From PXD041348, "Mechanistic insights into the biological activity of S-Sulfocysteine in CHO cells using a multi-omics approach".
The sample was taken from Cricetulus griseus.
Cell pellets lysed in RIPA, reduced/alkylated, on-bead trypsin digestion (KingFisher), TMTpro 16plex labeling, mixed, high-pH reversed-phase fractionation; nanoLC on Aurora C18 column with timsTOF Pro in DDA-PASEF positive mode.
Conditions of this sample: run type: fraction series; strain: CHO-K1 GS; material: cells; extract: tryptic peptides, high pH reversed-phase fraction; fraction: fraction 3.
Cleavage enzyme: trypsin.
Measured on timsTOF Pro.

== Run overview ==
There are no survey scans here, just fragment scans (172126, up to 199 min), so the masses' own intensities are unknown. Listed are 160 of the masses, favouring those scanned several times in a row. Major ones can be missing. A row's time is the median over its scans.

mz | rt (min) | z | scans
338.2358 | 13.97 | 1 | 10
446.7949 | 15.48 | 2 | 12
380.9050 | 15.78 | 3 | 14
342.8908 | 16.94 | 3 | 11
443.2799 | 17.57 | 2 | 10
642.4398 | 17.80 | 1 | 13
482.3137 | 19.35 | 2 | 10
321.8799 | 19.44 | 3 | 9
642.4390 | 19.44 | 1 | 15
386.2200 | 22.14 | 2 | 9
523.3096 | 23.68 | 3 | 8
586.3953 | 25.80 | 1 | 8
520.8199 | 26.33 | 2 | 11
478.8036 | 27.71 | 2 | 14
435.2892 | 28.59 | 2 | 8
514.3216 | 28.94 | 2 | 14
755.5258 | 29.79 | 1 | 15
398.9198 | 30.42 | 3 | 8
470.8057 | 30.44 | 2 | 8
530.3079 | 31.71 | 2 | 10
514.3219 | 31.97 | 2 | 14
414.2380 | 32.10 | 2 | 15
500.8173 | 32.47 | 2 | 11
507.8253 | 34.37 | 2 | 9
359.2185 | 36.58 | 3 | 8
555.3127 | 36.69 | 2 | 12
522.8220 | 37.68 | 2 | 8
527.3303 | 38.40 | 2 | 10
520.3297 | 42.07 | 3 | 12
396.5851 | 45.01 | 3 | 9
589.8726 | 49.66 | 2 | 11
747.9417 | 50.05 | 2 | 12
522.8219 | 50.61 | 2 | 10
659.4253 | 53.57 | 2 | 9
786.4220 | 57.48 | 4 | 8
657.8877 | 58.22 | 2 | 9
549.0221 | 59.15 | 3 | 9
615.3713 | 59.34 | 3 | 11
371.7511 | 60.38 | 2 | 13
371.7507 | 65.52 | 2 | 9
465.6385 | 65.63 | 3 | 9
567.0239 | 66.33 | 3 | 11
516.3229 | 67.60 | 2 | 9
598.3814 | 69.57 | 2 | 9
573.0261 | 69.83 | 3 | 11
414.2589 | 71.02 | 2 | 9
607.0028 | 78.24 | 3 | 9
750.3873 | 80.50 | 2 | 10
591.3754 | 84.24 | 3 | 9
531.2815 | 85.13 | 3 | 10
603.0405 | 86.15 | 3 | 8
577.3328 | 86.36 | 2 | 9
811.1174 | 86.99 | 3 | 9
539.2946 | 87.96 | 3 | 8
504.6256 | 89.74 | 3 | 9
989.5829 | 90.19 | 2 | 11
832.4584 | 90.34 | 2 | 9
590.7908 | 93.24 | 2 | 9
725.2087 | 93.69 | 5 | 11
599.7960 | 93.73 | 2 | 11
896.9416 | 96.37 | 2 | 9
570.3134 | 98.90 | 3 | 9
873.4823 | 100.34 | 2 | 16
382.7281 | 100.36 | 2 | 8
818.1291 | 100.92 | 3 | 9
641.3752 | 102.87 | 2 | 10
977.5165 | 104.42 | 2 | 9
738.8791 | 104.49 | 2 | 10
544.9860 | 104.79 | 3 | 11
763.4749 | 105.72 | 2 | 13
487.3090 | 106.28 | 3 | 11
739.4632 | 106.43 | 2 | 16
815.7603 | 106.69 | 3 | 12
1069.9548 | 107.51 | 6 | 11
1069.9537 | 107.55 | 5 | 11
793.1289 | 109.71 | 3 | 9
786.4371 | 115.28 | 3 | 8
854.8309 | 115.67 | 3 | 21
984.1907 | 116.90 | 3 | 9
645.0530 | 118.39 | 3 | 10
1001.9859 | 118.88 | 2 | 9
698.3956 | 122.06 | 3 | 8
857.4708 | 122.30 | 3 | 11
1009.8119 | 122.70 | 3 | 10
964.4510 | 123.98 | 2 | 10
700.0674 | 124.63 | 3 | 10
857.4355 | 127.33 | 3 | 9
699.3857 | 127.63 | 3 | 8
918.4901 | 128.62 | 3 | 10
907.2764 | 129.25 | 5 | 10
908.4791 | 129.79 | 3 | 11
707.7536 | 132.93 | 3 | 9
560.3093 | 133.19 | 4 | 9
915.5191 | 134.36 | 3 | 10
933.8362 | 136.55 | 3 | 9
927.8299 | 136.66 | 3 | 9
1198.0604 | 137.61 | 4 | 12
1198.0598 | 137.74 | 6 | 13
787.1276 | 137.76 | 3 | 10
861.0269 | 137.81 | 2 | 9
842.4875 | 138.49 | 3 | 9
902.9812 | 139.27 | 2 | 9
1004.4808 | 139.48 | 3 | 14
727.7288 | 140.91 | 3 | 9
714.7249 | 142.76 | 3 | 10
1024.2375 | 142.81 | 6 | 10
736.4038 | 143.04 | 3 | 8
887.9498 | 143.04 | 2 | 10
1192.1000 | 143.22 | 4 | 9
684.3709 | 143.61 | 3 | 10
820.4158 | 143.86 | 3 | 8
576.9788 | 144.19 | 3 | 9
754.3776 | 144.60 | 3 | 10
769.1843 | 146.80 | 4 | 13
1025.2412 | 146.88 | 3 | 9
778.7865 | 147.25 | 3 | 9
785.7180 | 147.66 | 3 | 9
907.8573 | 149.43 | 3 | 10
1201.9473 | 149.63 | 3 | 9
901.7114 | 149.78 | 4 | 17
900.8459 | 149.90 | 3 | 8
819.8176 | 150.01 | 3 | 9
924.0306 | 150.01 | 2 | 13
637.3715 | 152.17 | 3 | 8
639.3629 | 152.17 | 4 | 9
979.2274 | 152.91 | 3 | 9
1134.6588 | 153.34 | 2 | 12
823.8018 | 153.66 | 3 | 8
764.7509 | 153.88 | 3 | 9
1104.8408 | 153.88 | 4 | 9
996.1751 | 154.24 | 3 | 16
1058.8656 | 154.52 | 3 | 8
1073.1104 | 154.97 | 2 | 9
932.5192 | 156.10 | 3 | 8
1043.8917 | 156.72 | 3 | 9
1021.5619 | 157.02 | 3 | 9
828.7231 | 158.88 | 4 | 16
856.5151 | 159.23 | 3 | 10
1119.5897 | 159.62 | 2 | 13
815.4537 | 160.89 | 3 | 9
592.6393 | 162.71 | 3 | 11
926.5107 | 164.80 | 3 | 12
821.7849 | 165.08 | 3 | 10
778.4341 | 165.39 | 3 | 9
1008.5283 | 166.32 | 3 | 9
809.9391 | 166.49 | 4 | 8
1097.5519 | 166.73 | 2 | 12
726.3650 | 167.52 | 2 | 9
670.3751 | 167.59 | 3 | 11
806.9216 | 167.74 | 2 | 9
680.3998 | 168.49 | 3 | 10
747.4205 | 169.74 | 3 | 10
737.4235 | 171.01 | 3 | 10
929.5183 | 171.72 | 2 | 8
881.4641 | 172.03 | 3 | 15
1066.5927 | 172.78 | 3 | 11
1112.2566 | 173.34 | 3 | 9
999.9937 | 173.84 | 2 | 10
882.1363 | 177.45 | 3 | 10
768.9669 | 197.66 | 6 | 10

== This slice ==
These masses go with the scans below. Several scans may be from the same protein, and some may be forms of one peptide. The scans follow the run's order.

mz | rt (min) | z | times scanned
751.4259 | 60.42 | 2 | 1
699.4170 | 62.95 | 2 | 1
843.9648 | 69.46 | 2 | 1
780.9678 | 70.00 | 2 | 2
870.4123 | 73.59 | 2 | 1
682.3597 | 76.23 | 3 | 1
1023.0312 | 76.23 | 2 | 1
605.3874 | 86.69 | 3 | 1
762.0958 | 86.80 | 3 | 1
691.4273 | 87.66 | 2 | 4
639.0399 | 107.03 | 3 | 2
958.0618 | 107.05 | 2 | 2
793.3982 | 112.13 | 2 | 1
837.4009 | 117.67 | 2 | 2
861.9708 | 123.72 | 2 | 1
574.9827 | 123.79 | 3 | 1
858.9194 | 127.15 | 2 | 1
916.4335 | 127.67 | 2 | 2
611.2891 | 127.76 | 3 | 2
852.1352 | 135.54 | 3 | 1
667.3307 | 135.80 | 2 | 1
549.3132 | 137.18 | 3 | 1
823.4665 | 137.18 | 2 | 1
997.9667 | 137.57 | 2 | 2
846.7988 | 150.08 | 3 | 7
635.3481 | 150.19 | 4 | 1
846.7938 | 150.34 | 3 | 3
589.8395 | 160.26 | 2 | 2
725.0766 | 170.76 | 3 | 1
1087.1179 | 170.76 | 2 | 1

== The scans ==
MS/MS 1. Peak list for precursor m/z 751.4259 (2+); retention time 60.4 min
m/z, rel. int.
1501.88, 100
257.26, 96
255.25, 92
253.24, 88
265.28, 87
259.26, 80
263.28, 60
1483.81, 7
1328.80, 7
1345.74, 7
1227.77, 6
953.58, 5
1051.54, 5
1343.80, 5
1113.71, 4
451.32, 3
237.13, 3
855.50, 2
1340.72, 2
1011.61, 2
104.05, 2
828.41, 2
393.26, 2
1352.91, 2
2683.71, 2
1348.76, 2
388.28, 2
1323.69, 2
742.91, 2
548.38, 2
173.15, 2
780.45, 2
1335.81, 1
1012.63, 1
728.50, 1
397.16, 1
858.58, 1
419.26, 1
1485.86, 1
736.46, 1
Interpretation: (ac)-MTNTEK(tmtpro)K(tmtpro)
Conf.: 75%
Identified fragments:
104.05	imm M
451.32	y1
742.91	p-NH3^2
1051.54	b6
1113.71	y4
1227.77	y5
1328.80	y6

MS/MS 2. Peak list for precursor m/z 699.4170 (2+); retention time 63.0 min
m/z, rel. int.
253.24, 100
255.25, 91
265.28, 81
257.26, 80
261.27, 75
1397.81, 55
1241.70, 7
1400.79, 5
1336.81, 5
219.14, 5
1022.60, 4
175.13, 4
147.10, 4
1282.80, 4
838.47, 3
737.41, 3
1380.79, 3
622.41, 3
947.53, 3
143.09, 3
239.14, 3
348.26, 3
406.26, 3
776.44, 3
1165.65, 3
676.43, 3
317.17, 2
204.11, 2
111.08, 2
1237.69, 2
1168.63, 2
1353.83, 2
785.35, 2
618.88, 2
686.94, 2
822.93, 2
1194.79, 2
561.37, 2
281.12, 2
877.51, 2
Interpretation: (tmtpro)-ALATDGNK(tmtpro)
Conf.: 75%
Identified fragments:
348.26	a1
737.41	y4
776.44	b5
838.47	y5
947.53	b7
1022.60	y7

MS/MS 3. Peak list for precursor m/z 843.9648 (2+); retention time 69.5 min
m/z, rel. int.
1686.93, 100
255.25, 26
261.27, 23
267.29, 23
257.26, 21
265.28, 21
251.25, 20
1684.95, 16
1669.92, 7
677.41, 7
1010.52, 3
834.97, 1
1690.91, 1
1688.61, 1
Interpretation: (tmtpro)-NAGTFSQPEK(tmtpro)
Conf.: 60%
Identified fragments:
677.41	y3
834.97	p-H2O^2
1010.52	b7
1686.93	p

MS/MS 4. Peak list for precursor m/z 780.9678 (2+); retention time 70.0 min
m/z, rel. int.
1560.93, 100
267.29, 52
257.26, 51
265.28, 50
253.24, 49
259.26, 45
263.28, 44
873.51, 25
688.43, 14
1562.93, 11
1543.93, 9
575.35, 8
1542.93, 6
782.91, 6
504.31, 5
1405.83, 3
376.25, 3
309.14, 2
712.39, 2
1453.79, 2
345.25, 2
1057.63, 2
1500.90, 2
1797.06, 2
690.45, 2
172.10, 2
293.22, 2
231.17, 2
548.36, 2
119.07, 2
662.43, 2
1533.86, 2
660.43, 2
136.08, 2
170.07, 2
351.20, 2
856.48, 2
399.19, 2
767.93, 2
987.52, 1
Interpretation: (tmtpro)-AQALPNGGPK(tmtpro)
Conf.: 90%
Identified fragments:
376.25	b1
504.31	b2
575.35	b3
660.43	a4
688.43	b4
856.48	y6-NH3
873.51	y6
1057.63	y8
1560.93	p

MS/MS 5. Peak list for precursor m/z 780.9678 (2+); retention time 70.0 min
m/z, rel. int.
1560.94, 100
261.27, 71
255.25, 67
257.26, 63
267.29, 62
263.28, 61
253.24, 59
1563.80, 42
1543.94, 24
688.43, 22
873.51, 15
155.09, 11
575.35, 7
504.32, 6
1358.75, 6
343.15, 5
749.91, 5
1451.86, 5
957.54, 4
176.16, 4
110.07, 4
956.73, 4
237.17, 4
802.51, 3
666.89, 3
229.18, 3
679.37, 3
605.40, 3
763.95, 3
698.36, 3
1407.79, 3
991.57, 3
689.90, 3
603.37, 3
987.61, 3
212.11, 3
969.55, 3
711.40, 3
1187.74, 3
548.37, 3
Same precursor as scan 4 and at about the same time. Shared peaks include that scan's b3, b4 and y6.
Interpretation: (tmtpro)-AQALPNGGPK(tmtpro)
Conf.: 90%
Identified fragments:
548.37	y2
575.35	b3
605.40	y3
688.43	b4
873.51	y6
1560.94	p

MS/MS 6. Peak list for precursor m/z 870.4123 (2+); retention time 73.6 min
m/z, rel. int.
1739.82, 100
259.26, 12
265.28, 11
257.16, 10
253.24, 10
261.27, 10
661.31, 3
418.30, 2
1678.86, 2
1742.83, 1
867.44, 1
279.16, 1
Interpretation: (tmtpro)-IMSC(cam)APDTQC(cam)PR
Conf.: 90%
Identified fragments:
418.30	b1
661.31	y5
867.44	b5
1739.82	p

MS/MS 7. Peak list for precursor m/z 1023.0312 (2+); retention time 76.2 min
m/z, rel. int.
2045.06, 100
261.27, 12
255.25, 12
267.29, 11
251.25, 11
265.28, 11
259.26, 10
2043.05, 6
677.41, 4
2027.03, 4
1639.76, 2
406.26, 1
Interpretation: (tmtpro)-TPC(cam)NAGTFSQPEK(tmtpro)
Conf.: 60%
Identified fragments:
406.26	b1
677.41	y3
2045.06	p

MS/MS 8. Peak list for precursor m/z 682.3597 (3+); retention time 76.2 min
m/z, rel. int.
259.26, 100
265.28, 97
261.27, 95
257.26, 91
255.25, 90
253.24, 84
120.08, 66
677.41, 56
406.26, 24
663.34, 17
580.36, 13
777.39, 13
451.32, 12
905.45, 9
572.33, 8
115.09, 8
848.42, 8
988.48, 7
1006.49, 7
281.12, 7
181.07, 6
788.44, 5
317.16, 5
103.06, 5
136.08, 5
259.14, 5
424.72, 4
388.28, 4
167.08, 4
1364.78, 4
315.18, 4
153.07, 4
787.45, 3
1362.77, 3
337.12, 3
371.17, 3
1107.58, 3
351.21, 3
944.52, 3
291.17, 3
Interpretation: (tmtpro)-TPC(cam)NAGTFSQPEK(tmtpro)
Conf.: 99%
Identified fragments:
120.08	imm F
406.26	b1
451.32	y1
580.36	y2
663.34	b3
677.41	y3
777.39	b4
787.45	y4-H2O
788.44	y4-NH3
848.42	b5
905.45	b6
988.48	b7-H2O
1006.49	b7

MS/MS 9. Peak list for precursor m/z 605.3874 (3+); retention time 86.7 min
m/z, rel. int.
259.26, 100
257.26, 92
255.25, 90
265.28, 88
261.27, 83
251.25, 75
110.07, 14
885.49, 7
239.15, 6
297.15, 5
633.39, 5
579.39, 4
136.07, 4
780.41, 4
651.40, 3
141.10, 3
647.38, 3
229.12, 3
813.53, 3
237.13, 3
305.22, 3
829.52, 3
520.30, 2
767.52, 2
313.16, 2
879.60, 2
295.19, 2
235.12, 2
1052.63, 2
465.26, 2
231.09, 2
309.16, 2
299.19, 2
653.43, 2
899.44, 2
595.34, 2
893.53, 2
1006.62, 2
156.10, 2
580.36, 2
Interpretation: (tmtpro)-K(tmtpro)ALIEAEK(tmtpro)
Conf.: 65%
Identified fragments:
580.36	y2
633.39	y3-H2O
651.40	y3
893.53	y5
1006.62	y6

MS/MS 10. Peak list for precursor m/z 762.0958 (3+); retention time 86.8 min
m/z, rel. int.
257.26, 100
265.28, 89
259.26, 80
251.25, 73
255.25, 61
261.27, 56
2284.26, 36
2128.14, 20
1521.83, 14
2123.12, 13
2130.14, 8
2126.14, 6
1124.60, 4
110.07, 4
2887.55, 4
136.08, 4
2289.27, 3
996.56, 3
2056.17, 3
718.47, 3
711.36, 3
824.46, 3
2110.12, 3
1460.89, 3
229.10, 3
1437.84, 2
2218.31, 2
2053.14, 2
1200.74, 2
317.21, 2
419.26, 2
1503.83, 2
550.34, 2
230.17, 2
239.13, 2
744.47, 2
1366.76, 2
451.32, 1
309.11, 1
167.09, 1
Interpretation: (tmtpro)-NYELMESEK(tmtpro)TK(tmtpro)
Conf.: 90%
Identified fragments:
136.08	imm Y
419.26	b1
451.32	y1
711.36	b3
1200.74	y5
2284.26	p

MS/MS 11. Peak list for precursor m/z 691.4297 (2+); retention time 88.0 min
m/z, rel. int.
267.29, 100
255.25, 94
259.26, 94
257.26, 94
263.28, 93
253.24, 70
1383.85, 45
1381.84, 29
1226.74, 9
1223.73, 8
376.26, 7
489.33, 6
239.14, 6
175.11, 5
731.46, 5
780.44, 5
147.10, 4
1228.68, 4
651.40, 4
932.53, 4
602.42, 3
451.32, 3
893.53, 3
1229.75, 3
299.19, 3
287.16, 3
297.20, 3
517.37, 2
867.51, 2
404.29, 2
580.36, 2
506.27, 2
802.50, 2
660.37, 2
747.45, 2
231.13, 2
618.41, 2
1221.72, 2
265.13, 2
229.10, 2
Interpretation: (tmtpro)-ALIEAEK(tmtpro)
Conf.: 90%
Identified fragments:
376.26	b1
451.32	y1
489.33	b2
580.36	y2
602.42	b3
651.40	y3
731.46	b4
780.44	y4
802.50	b5
893.53	y5

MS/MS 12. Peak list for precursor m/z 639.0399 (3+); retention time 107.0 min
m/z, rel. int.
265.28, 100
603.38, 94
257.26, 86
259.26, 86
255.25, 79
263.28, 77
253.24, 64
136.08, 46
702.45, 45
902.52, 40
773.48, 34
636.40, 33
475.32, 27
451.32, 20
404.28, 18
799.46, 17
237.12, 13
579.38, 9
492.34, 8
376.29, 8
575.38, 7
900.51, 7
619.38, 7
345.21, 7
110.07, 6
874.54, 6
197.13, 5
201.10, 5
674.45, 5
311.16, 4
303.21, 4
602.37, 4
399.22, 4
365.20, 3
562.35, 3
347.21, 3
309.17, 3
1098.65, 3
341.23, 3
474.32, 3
Interpretation: (tmtpro)-VAQVAEITYGQK(tmtpro)
Conf.: 99%
Identified fragments:
136.08	imm Y
376.29	a1
404.28	b1
451.32	y1
475.32	b2
562.35	y2-NH3
575.38	a3
579.38	y2
603.38	b3
619.38	y3-NH3
636.40	y3
674.45	a4
702.45	b4
773.48	b5
799.46	y4
900.51	y5
902.52	b6
1098.65	b8-H2O

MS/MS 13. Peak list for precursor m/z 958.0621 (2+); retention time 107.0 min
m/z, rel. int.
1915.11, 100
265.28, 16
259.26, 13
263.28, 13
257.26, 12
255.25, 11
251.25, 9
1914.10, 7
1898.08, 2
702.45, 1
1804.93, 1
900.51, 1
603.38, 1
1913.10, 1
Same neutral mass as scan 12, at another charge and at about the same time. Recurring here: scan 12's b3, b4 and y5.
Interpretation: (tmtpro)-VAQVAEITYGQK(tmtpro)
Conf.: 90%
Identified fragments:
603.38	b3
702.45	b4
900.51	y5
1915.11	p

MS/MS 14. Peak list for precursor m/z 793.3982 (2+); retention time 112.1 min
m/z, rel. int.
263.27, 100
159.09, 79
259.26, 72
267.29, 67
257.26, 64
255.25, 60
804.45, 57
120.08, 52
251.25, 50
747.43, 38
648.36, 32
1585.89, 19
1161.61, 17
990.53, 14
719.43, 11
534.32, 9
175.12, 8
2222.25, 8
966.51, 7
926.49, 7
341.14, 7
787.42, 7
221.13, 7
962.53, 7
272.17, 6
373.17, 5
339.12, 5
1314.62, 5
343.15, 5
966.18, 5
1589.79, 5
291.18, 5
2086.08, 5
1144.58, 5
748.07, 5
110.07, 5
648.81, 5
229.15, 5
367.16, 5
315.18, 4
Interpretation: (tmtpro)-SAANVGWNGSTFA
Conf.: 99%
Identified fragments:
120.08	imm F
159.09	imm W
534.32	b3
648.36	b4
719.43	a5
747.43	b5
787.42	b6-NH3
804.45	b6
962.53	a7
990.53	b7
1144.58	b9-NH3
1161.61	b9

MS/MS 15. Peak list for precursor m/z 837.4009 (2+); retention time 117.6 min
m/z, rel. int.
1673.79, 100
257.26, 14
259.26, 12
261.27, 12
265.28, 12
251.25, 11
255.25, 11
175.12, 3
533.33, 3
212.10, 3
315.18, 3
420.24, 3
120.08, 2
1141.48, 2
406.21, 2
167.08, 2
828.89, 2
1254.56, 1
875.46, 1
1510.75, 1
Interpretation: (tmtpro)-DIPNMFMDSSGR
Conf.: 90%
Identified fragments:
120.08	imm F
175.12	y1
406.21	y4
420.24	b1
533.33	b2
828.89	p-NH3^2
875.46	b5
1141.48	y10
1254.56	y11
1673.79	p

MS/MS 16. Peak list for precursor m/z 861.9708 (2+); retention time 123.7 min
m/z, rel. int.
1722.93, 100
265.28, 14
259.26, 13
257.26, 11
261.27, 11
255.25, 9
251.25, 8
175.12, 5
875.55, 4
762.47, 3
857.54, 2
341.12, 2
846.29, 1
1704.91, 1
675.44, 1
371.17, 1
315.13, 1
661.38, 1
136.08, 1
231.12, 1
Interpretation: (tmtpro)-DAGIANILTYPDR
Conf.: 60%
Identified fragments:
136.08	imm Y
175.12	y1
661.38	b4
1722.93	p

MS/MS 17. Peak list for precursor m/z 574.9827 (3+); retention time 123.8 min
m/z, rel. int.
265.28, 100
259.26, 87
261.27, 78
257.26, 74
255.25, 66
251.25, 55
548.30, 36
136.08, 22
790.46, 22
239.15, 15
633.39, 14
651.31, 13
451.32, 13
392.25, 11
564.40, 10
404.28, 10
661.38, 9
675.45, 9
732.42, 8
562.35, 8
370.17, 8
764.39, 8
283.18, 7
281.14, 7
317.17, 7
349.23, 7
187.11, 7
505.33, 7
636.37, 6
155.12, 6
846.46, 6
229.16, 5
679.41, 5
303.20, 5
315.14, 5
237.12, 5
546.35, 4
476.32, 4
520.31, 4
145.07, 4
Interpretation: (tmtpro)-DAGIANILTYPDR
Conf.: 99%
Identified fragments:
136.08	imm Y
370.17	y3-NH3
392.25	a1
520.31	a3
548.30	b3
633.39	a4
651.31	y5
661.38	b4
732.42	b5
764.39	y6
846.46	b6

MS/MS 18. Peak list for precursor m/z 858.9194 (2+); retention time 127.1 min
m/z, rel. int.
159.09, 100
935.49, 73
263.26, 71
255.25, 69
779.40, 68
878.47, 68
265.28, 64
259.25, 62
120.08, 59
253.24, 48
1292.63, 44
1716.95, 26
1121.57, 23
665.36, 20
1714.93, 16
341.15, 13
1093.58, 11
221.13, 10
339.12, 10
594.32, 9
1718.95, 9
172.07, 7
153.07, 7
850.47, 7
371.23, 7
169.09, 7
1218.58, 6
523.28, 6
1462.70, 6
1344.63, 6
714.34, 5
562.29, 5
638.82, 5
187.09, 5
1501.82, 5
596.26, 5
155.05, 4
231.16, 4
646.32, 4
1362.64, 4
Against scan 14, this peptide measures about 131.04 Da heavier. Moved by the same mass: that scan's b3 to 665.36 (b4 here), b4 to 779.40 (b5 here), b5 to 878.47 (b6 here), b6 to 935.49 (b7 here), b7 to 1121.57 (b8 here).
Interpretation: (tmtpro)-MSAANVGWNGSTFA
Conf.: 99%
Identified fragments:
120.08	imm F
159.09	imm W
172.07	int. NG
523.28	b2
594.32	b3
596.26	y6
665.36	b4
779.40	b5
850.47	a6
878.47	b6
935.49	b7
1093.58	a8
1121.57	b8
1218.58	b9-NH3
1292.63	b10
1362.64	b11-NH3
1462.70	b12-H2O

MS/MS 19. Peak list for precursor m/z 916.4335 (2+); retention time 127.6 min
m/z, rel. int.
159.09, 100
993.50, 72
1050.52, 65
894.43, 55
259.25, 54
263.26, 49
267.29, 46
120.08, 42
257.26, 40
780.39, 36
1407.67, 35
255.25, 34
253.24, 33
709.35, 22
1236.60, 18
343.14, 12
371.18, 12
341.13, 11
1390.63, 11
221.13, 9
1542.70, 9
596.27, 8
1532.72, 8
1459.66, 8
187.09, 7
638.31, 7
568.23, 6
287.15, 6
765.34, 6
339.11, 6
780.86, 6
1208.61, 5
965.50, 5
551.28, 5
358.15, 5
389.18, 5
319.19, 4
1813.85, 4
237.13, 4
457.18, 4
Relative to scan 18, this peptide measures about 115.03 Da heavier. Recurring here: scan 18's y6. Shifted by that mass: scan 18's b2 to 638.31 (b3 here), b3 to 709.35 (b4 here), b4 to 780.39 (b5 here), b5 to 894.43 (b6 here), b6 to 993.50 (b7 here).
Interpretation: (tmtpro)-DMSAANVGWNGSTFA
Conf.: 99%
Identified fragments:
120.08	imm F
159.09	imm W
551.28	b2
596.27	y6
638.31	b3
709.35	b4
780.39	b5
894.43	b6
965.50	a7
993.50	b7
1050.52	b8
1208.61	a9
1236.60	b9
1390.63	b11-NH3
1407.67	b11

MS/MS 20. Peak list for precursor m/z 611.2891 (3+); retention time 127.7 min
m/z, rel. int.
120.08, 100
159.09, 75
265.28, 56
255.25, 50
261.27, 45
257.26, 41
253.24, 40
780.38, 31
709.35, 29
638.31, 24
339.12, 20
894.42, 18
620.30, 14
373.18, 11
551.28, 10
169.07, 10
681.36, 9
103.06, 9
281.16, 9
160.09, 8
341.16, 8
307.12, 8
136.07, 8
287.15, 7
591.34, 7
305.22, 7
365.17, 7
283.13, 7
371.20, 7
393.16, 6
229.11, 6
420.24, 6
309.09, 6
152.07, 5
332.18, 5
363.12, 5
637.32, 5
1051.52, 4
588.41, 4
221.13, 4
Same neutral mass as scan 19, at another charge and at about the same time. Recurring here: scan 19's b2, b3, b4, b5 and b6.
Interpretation: (tmtpro)-DMSAANVGWNGSTFA
Conf.: 75%
Identified fragments:
120.08	imm F
159.09	imm W
420.24	b1
551.28	b2
620.30	b3-H2O
638.31	b3
681.36	a4
709.35	b4
780.38	b5
894.42	b6

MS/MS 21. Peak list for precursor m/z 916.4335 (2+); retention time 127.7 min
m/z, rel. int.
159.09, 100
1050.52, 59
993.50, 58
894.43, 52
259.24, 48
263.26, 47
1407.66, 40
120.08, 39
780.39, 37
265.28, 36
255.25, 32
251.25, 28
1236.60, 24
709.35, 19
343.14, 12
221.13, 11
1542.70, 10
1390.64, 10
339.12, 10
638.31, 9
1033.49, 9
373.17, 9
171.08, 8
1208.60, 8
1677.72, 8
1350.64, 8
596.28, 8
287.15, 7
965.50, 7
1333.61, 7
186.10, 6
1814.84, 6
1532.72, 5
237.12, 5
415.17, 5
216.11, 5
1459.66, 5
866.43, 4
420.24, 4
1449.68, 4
Same precursor as scan 19 and at about the same time. The peaks in common include scan 19's b3, b4, b5, b6, b7, b8, b9 and b11.
Interpretation: (tmtpro)-DMSAANVGWNGSTFA
Conf.: 99%
Identified fragments:
120.08	imm F
159.09	imm W
237.12	y2
415.17	int. GWNG
420.24	b1
638.31	b3
709.35	b4
780.39	b5
866.43	a6
894.43	b6
965.50	a7
993.50	b7
1033.49	b8-NH3
1050.52	b8
1208.60	a9
1236.60	b9
1333.61	b10-NH3
1350.64	b10
1390.64	b11-NH3
1407.66	b11

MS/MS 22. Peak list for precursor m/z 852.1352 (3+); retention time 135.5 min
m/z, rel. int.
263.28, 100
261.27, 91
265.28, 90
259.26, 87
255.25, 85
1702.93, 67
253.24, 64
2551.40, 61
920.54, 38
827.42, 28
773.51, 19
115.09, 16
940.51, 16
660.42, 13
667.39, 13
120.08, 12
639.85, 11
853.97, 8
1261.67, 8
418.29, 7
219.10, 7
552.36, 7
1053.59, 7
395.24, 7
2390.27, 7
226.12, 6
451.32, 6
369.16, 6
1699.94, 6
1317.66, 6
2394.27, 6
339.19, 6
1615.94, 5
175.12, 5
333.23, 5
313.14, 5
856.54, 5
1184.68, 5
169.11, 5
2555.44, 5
Interpretation: (tmtpro)-IIELM(ox)PDGSPQIIC(cam)DTK(tmtpro)
Conf.: 99%
Identified fragments:
418.29	b1
451.32	y1
552.36	y2
639.85	y8^2
660.42	b3
667.39	y3
773.51	b4
827.42	y4
856.54	b5-CH4SO
920.54	b5
940.51	y5
1053.59	y6
1261.67	y8-NH3

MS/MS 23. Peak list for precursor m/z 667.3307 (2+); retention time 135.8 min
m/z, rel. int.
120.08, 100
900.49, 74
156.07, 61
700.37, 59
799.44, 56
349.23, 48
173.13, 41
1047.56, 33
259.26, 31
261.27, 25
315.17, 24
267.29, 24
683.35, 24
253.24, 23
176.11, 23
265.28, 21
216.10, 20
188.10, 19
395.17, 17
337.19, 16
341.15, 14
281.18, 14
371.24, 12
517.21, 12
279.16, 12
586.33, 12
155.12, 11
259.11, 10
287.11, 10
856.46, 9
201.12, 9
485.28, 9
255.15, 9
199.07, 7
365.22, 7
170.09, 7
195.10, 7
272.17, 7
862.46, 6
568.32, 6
Interpretation: (ac)-PM(ox)FTVNTNVPR
Conf.: 99%
Identified fragments:
120.08	imm F
216.10	int. NT
255.15	y2-NH3
259.11	a2
272.17	y2
287.11	b2
315.17	int. TVN
371.24	y3
485.28	y4
517.21	b4-H2O
568.32	y5-H2O
586.33	y5
683.35	y6-NH3
700.37	y6
799.44	y7
900.49	y8
1047.56	y9

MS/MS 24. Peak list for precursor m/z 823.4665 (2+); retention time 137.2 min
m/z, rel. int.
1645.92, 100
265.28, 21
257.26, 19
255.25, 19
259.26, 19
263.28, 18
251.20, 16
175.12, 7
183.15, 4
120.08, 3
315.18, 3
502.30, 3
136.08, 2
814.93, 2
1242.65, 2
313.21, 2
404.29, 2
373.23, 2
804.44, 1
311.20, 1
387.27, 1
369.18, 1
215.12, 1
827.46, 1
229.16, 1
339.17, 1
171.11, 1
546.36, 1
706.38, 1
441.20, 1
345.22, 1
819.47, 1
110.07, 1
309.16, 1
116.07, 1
Interpretation: (tmtpro)-VAAC(cam)LPIDDVLR
Conf.: 90%
Identified fragments:
175.12	y1
387.27	y3
404.29	b1
502.30	y4
546.36	b3
706.38	b4
819.47	b5
827.46	y7
1242.65	y11
1645.92	p

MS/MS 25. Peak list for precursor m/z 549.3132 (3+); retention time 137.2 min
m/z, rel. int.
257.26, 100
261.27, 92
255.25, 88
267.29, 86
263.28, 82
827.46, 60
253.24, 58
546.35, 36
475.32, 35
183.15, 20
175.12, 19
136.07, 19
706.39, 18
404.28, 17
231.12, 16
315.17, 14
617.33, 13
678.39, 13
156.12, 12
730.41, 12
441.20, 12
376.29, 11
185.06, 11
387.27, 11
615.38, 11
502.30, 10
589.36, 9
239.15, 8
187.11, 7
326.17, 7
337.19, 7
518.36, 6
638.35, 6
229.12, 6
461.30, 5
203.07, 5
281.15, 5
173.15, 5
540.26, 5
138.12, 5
The same neutral mass as scan 24, in a different charge state and at about the same time. The peaks in common include that scan's b1, b3, b4, y1, y3, y4 and y7.
Interpretation: (tmtpro)-VAAC(cam)LPIDDVLR
Conf.: 99%
Identified fragments:
175.12	y1
326.17	int. PID
376.29	a1
387.27	y3
404.28	b1
441.20	int. PIDD
475.32	b2
502.30	y4
518.36	a3
546.35	b3
617.33	y5
678.39	a4
706.39	b4
730.41	y6
827.46	y7

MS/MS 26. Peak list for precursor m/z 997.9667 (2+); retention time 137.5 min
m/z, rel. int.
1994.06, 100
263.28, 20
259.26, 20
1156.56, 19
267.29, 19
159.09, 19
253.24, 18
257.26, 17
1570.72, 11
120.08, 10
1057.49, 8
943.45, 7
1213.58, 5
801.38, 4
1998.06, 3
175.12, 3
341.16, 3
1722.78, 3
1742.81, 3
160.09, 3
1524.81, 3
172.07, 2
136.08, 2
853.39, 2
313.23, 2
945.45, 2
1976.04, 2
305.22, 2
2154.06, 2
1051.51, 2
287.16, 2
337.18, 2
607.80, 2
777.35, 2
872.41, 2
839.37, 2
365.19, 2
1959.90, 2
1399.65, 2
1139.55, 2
Compared with scan 19, the neutral mass is about 163.07 Da heavier. Shifted by that mass: scan 19's b3 to 801.38 (b4 here), b4 to 872.41 (b5 here), b5 to 943.45 (b6 here), b6 to 1057.49 (b7 here), b7 to 1156.56 (b8 here).
Interpretation: (tmtpro)-YDMSAANVGWNGSTFA
Conf.: 99%
Identified fragments:
120.08	imm F
136.08	imm Y
159.09	imm W
801.38	b4
839.37	y8
872.41	b5
943.45	b6
1057.49	b7
1139.55	b8-NH3
1156.56	b8
1213.58	b9
1399.65	b10
1570.72	b12

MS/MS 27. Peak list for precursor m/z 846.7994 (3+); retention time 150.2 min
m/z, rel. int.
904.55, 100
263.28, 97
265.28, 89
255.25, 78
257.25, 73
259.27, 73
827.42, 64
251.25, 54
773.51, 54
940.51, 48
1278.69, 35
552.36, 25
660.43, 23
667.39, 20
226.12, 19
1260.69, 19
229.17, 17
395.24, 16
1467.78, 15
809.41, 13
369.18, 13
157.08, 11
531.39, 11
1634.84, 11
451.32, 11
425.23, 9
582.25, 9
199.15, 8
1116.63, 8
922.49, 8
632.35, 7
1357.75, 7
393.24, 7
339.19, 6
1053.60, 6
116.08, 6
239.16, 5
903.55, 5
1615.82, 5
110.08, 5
Relative to scan 22, the neutral mass is about 16.01 Da lighter. Recurring here: scan 22's b3, b4, y1, y2, y3, y4, y5 and y6. Shifted by that mass: scan 22's b5 to 904.55.
Interpretation: (tmtpro)-IIELMPDGSPQIIC(cam)DTK(tmtpro)
Conf.: 99%
Identified fragments:
226.12	int. PQ
451.32	y1
531.39	b2
552.36	y2
582.25	int. PDGSPQ
660.43	b3
667.39	y3
773.51	b4
809.41	y4-H2O
827.42	y4
904.55	b5
922.49	y5-H2O
940.51	y5
1053.60	y6
1116.63	b7
1260.69	b9
1278.69	y8
1357.75	b10
1467.78	b11-H2O
1634.84	y12

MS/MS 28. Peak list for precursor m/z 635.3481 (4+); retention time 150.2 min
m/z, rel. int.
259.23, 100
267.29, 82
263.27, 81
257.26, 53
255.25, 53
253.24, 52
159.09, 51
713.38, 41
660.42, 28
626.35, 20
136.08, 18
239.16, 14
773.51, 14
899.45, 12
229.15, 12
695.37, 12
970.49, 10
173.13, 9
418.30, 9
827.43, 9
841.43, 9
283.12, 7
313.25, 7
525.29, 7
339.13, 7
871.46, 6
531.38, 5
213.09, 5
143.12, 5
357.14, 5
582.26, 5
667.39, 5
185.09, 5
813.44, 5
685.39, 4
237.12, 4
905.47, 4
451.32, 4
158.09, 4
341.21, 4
The same neutral mass as scan 27, at another charge and at about the same time. Recurring here: scan 27's b2, b3, b4, y1 and y3.
Interpretation: (tmtpro)-IIELMPDGSPQIIC(cam)DTK(tmtpro)
Conf.: 90%
Identified fragments:
451.32	y1
531.38	b2
660.42	b3
667.39	y3
773.51	b4

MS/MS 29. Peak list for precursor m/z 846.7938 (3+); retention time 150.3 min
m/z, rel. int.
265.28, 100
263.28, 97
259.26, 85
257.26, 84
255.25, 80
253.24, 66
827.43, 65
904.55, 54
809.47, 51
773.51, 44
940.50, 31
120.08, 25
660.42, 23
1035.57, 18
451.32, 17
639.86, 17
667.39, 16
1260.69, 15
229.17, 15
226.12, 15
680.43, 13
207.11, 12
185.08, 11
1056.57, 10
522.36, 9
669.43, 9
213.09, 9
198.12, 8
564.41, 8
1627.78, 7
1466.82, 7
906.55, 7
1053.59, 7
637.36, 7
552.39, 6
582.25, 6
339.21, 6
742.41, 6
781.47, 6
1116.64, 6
Same neutral mass as scan 28, at another charge and at about the same time. Recurring here: that scan's b3, b4, y1 and y3.
Interpretation: (tmtpro)-IIELMPDGSPQIIC(cam)DTK(tmtpro)
Conf.: 99%
Identified fragments:
339.21	int. PQI
451.32	y1
582.25	int. PDGSPQ
639.86	y8^2
660.42	b3
667.39	y3
773.51	b4
827.43	y4
904.55	b5
940.50	y5
1053.59	y6
1116.64	b7
1260.69	b9
Likely co-fragmented peptide: (tmtpro)-YVLEPEISFTADNSFAK(tmtpro) (3+), giving y2 522.36, y3 669.43, b3 680.43, b4 809.47, b6 1035.57, y7 1056.57

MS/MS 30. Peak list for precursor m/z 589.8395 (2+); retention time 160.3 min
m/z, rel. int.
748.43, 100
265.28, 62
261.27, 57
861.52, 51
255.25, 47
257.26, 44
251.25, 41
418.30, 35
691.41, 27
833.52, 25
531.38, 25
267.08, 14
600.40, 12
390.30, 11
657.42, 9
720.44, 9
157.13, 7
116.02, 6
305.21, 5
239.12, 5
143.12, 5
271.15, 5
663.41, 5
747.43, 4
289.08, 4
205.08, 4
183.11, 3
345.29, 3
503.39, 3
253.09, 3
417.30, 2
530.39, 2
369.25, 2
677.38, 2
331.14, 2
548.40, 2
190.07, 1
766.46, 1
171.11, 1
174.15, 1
Interpretation: (tmtpro)-LLC(cam)GLLAD
Conf.: 98%
Identified fragments:
143.12	int. GL-CO
171.11	int. GL
205.08	y2
305.21	cleaved tag
331.14	int. LC(cam)G
390.30	a1
418.30	b1
503.39	a2
531.38	b2
691.41	b3
720.44	a4
748.43	b4
833.52	a5
861.52	b5

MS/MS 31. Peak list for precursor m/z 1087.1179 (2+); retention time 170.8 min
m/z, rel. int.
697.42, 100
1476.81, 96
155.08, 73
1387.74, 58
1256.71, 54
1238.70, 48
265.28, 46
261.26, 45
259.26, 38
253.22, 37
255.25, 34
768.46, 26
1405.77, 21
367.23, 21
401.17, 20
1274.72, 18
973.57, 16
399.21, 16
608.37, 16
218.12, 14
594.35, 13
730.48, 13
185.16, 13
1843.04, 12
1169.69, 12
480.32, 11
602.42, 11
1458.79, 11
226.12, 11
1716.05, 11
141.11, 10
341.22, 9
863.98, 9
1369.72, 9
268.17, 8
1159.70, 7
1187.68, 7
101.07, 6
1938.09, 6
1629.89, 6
Interpretation: (tmtpro)-LALQQDLTSMAPGLVIQA
Conf.: 99%
Identified fragments:
155.08	int. PG
218.12	y2
268.17	int. PGL
341.22	int. VIQ
367.23	int. PGLV
480.32	int. PGLVI
602.42	b3
697.42	y7
730.48	b4
768.46	y8
973.57	b6
1159.70	a8
1169.69	b8-H2O
1187.68	b8
1256.71	b9-H2O
1274.72	b9
1387.74	b10-H2O
1405.77	b10
1458.79	b11-H2O
1476.81	b11
1843.04	b15
1938.09	b16-H2O

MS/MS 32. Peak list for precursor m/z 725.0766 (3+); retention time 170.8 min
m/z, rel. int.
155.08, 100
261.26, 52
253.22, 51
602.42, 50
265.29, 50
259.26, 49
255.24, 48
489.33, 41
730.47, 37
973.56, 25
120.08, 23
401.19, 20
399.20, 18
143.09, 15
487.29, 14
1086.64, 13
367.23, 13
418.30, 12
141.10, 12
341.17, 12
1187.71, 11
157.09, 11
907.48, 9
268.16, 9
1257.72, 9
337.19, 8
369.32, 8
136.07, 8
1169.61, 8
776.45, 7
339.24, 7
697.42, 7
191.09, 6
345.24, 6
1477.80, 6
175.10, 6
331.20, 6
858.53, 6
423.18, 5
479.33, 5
Same neutral mass as scan 31, in a different charge state and at about the same time. Recurring here: that scan's b3, b4, b6 and y7.
Interpretation: (tmtpro)-LALQQDLTSMAPGLVIQA
Conf.: 99%
Identified fragments:
268.16	int. PGL
331.20	y3
367.23	int. PGLV
418.30	b1
489.33	b2
602.42	b3
697.42	y7
730.47	b4
858.53	b5
973.56	b6
1086.64	b7
1187.71	b8

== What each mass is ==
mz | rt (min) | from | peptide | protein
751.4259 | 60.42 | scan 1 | (ac)-MTNTEK(tmtpro)K(tmtpro) (uncertain) | Atp1b3, if the peptide is right
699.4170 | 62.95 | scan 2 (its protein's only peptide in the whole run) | (tmtpro)-ALATDGNK(tmtpro) (uncertain) | Ifrd1, if the peptide is right (rests on one peptide)
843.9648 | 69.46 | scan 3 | (tmtpro)-NAGTFSQPEK(tmtpro) (uncertain) | Bub3, if the peptide is right
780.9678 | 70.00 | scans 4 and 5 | (tmtpro)-AQALPNGGPK(tmtpro) | Ube2o
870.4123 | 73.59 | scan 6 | (tmtpro)-IMSC(cam)APDTQC(cam)PR | Ube2o
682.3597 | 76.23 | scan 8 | (tmtpro)-TPC(cam)NAGTFSQPEK(tmtpro) | Bub3
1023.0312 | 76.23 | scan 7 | (tmtpro)-TPC(cam)NAGTFSQPEK(tmtpro) (uncertain) | Bub3, if the peptide is right
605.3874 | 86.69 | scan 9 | (tmtpro)-K(tmtpro)ALIEAEK(tmtpro) (uncertain) | Erlin2, if the peptide is right
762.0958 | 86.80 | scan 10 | (tmtpro)-NYELMESEK(tmtpro)TK(tmtpro) | Erlin2
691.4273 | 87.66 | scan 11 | (tmtpro)-ALIEAEK(tmtpro) | Erlin2
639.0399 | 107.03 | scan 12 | (tmtpro)-VAQVAEITYGQK(tmtpro) | Erlin2
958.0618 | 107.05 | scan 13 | (tmtpro)-VAQVAEITYGQK(tmtpro) | Erlin2
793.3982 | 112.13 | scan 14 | (tmtpro)-SAANVGWNGSTFA | Mif
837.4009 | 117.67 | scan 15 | (tmtpro)-DIPNMFMDSSGR | Erlin2
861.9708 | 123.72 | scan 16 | (tmtpro)-DAGIANILTYPDR (uncertain) | Atp1b3, if the peptide is right
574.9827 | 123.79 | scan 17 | (tmtpro)-DAGIANILTYPDR | Atp1b3
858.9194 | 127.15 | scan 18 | (tmtpro)-MSAANVGWNGSTFA | Mif
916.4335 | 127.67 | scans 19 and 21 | (tmtpro)-DMSAANVGWNGSTFA | Mif
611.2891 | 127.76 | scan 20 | (tmtpro)-DMSAANVGWNGSTFA (uncertain) | Mif, if the peptide is right
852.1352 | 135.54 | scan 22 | (tmtpro)-IIELM(ox)PDGSPQIIC(cam)DTK(tmtpro) | Atp1b3
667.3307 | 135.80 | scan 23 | (ac)-PM(ox)FTVNTNVPR | Mif
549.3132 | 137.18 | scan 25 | (tmtpro)-VAAC(cam)LPIDDVLR | Protein cereblon (A0A061HX13)
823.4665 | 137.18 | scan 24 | (tmtpro)-VAAC(cam)LPIDDVLR | Protein cereblon (A0A061HX13)
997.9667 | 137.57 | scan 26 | (tmtpro)-YDMSAANVGWNGSTFA | Mif
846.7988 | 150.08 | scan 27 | (tmtpro)-IIELMPDGSPQIIC(cam)DTK(tmtpro) | Atp1b3
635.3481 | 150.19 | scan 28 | (tmtpro)-IIELMPDGSPQIIC(cam)DTK(tmtpro) | Atp1b3
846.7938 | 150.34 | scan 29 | (tmtpro)-IIELMPDGSPQIIC(cam)DTK(tmtpro) | Atp1b3
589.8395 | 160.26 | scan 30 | (tmtpro)-LLC(cam)GLLAD | Mif
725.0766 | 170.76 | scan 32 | (tmtpro)-LALQQDLTSMAPGLVIQA | Erlin2
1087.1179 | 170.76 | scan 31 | (tmtpro)-LALQQDLTSMAPGLVIQA | Erlin2

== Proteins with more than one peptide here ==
- Scans 4, 5 and 6: 2 peptides of (E3-independent) E2 ubiquitin-conjugating enzyme (Ube2o, A0A8C2LDX5). These scans cover residues 402-413 and 1162-1171 of its 1298 residues.
- Scans 10, 11, 12, 13, 15, 31 and 32: 5 peptides of Erlin (Erlin2, G3H1G8). These scans cover residues 150-167, 182-192, 214-232 and 300-311 of its 339 residues. Scan 9 may belong here too.
- Scans 14, 18, 19, 21, 23, 26 and 30: 6 peptides of Macrophage migration inhibitory factor (Mif, G3HY08). These scans cover residues 2-12, 79-86 and 100-115 of its 115 residues. Scan 20 may belong here too.
- Scans 17, 22, 27, 28 and 29: 2 peptides of Sodium/potassium-transporting ATPase subunit beta (Atp1b3, A0A8C2M508). These scans cover residues 178-207 of its 279 residues. Scans 1 and 16 may belong here too.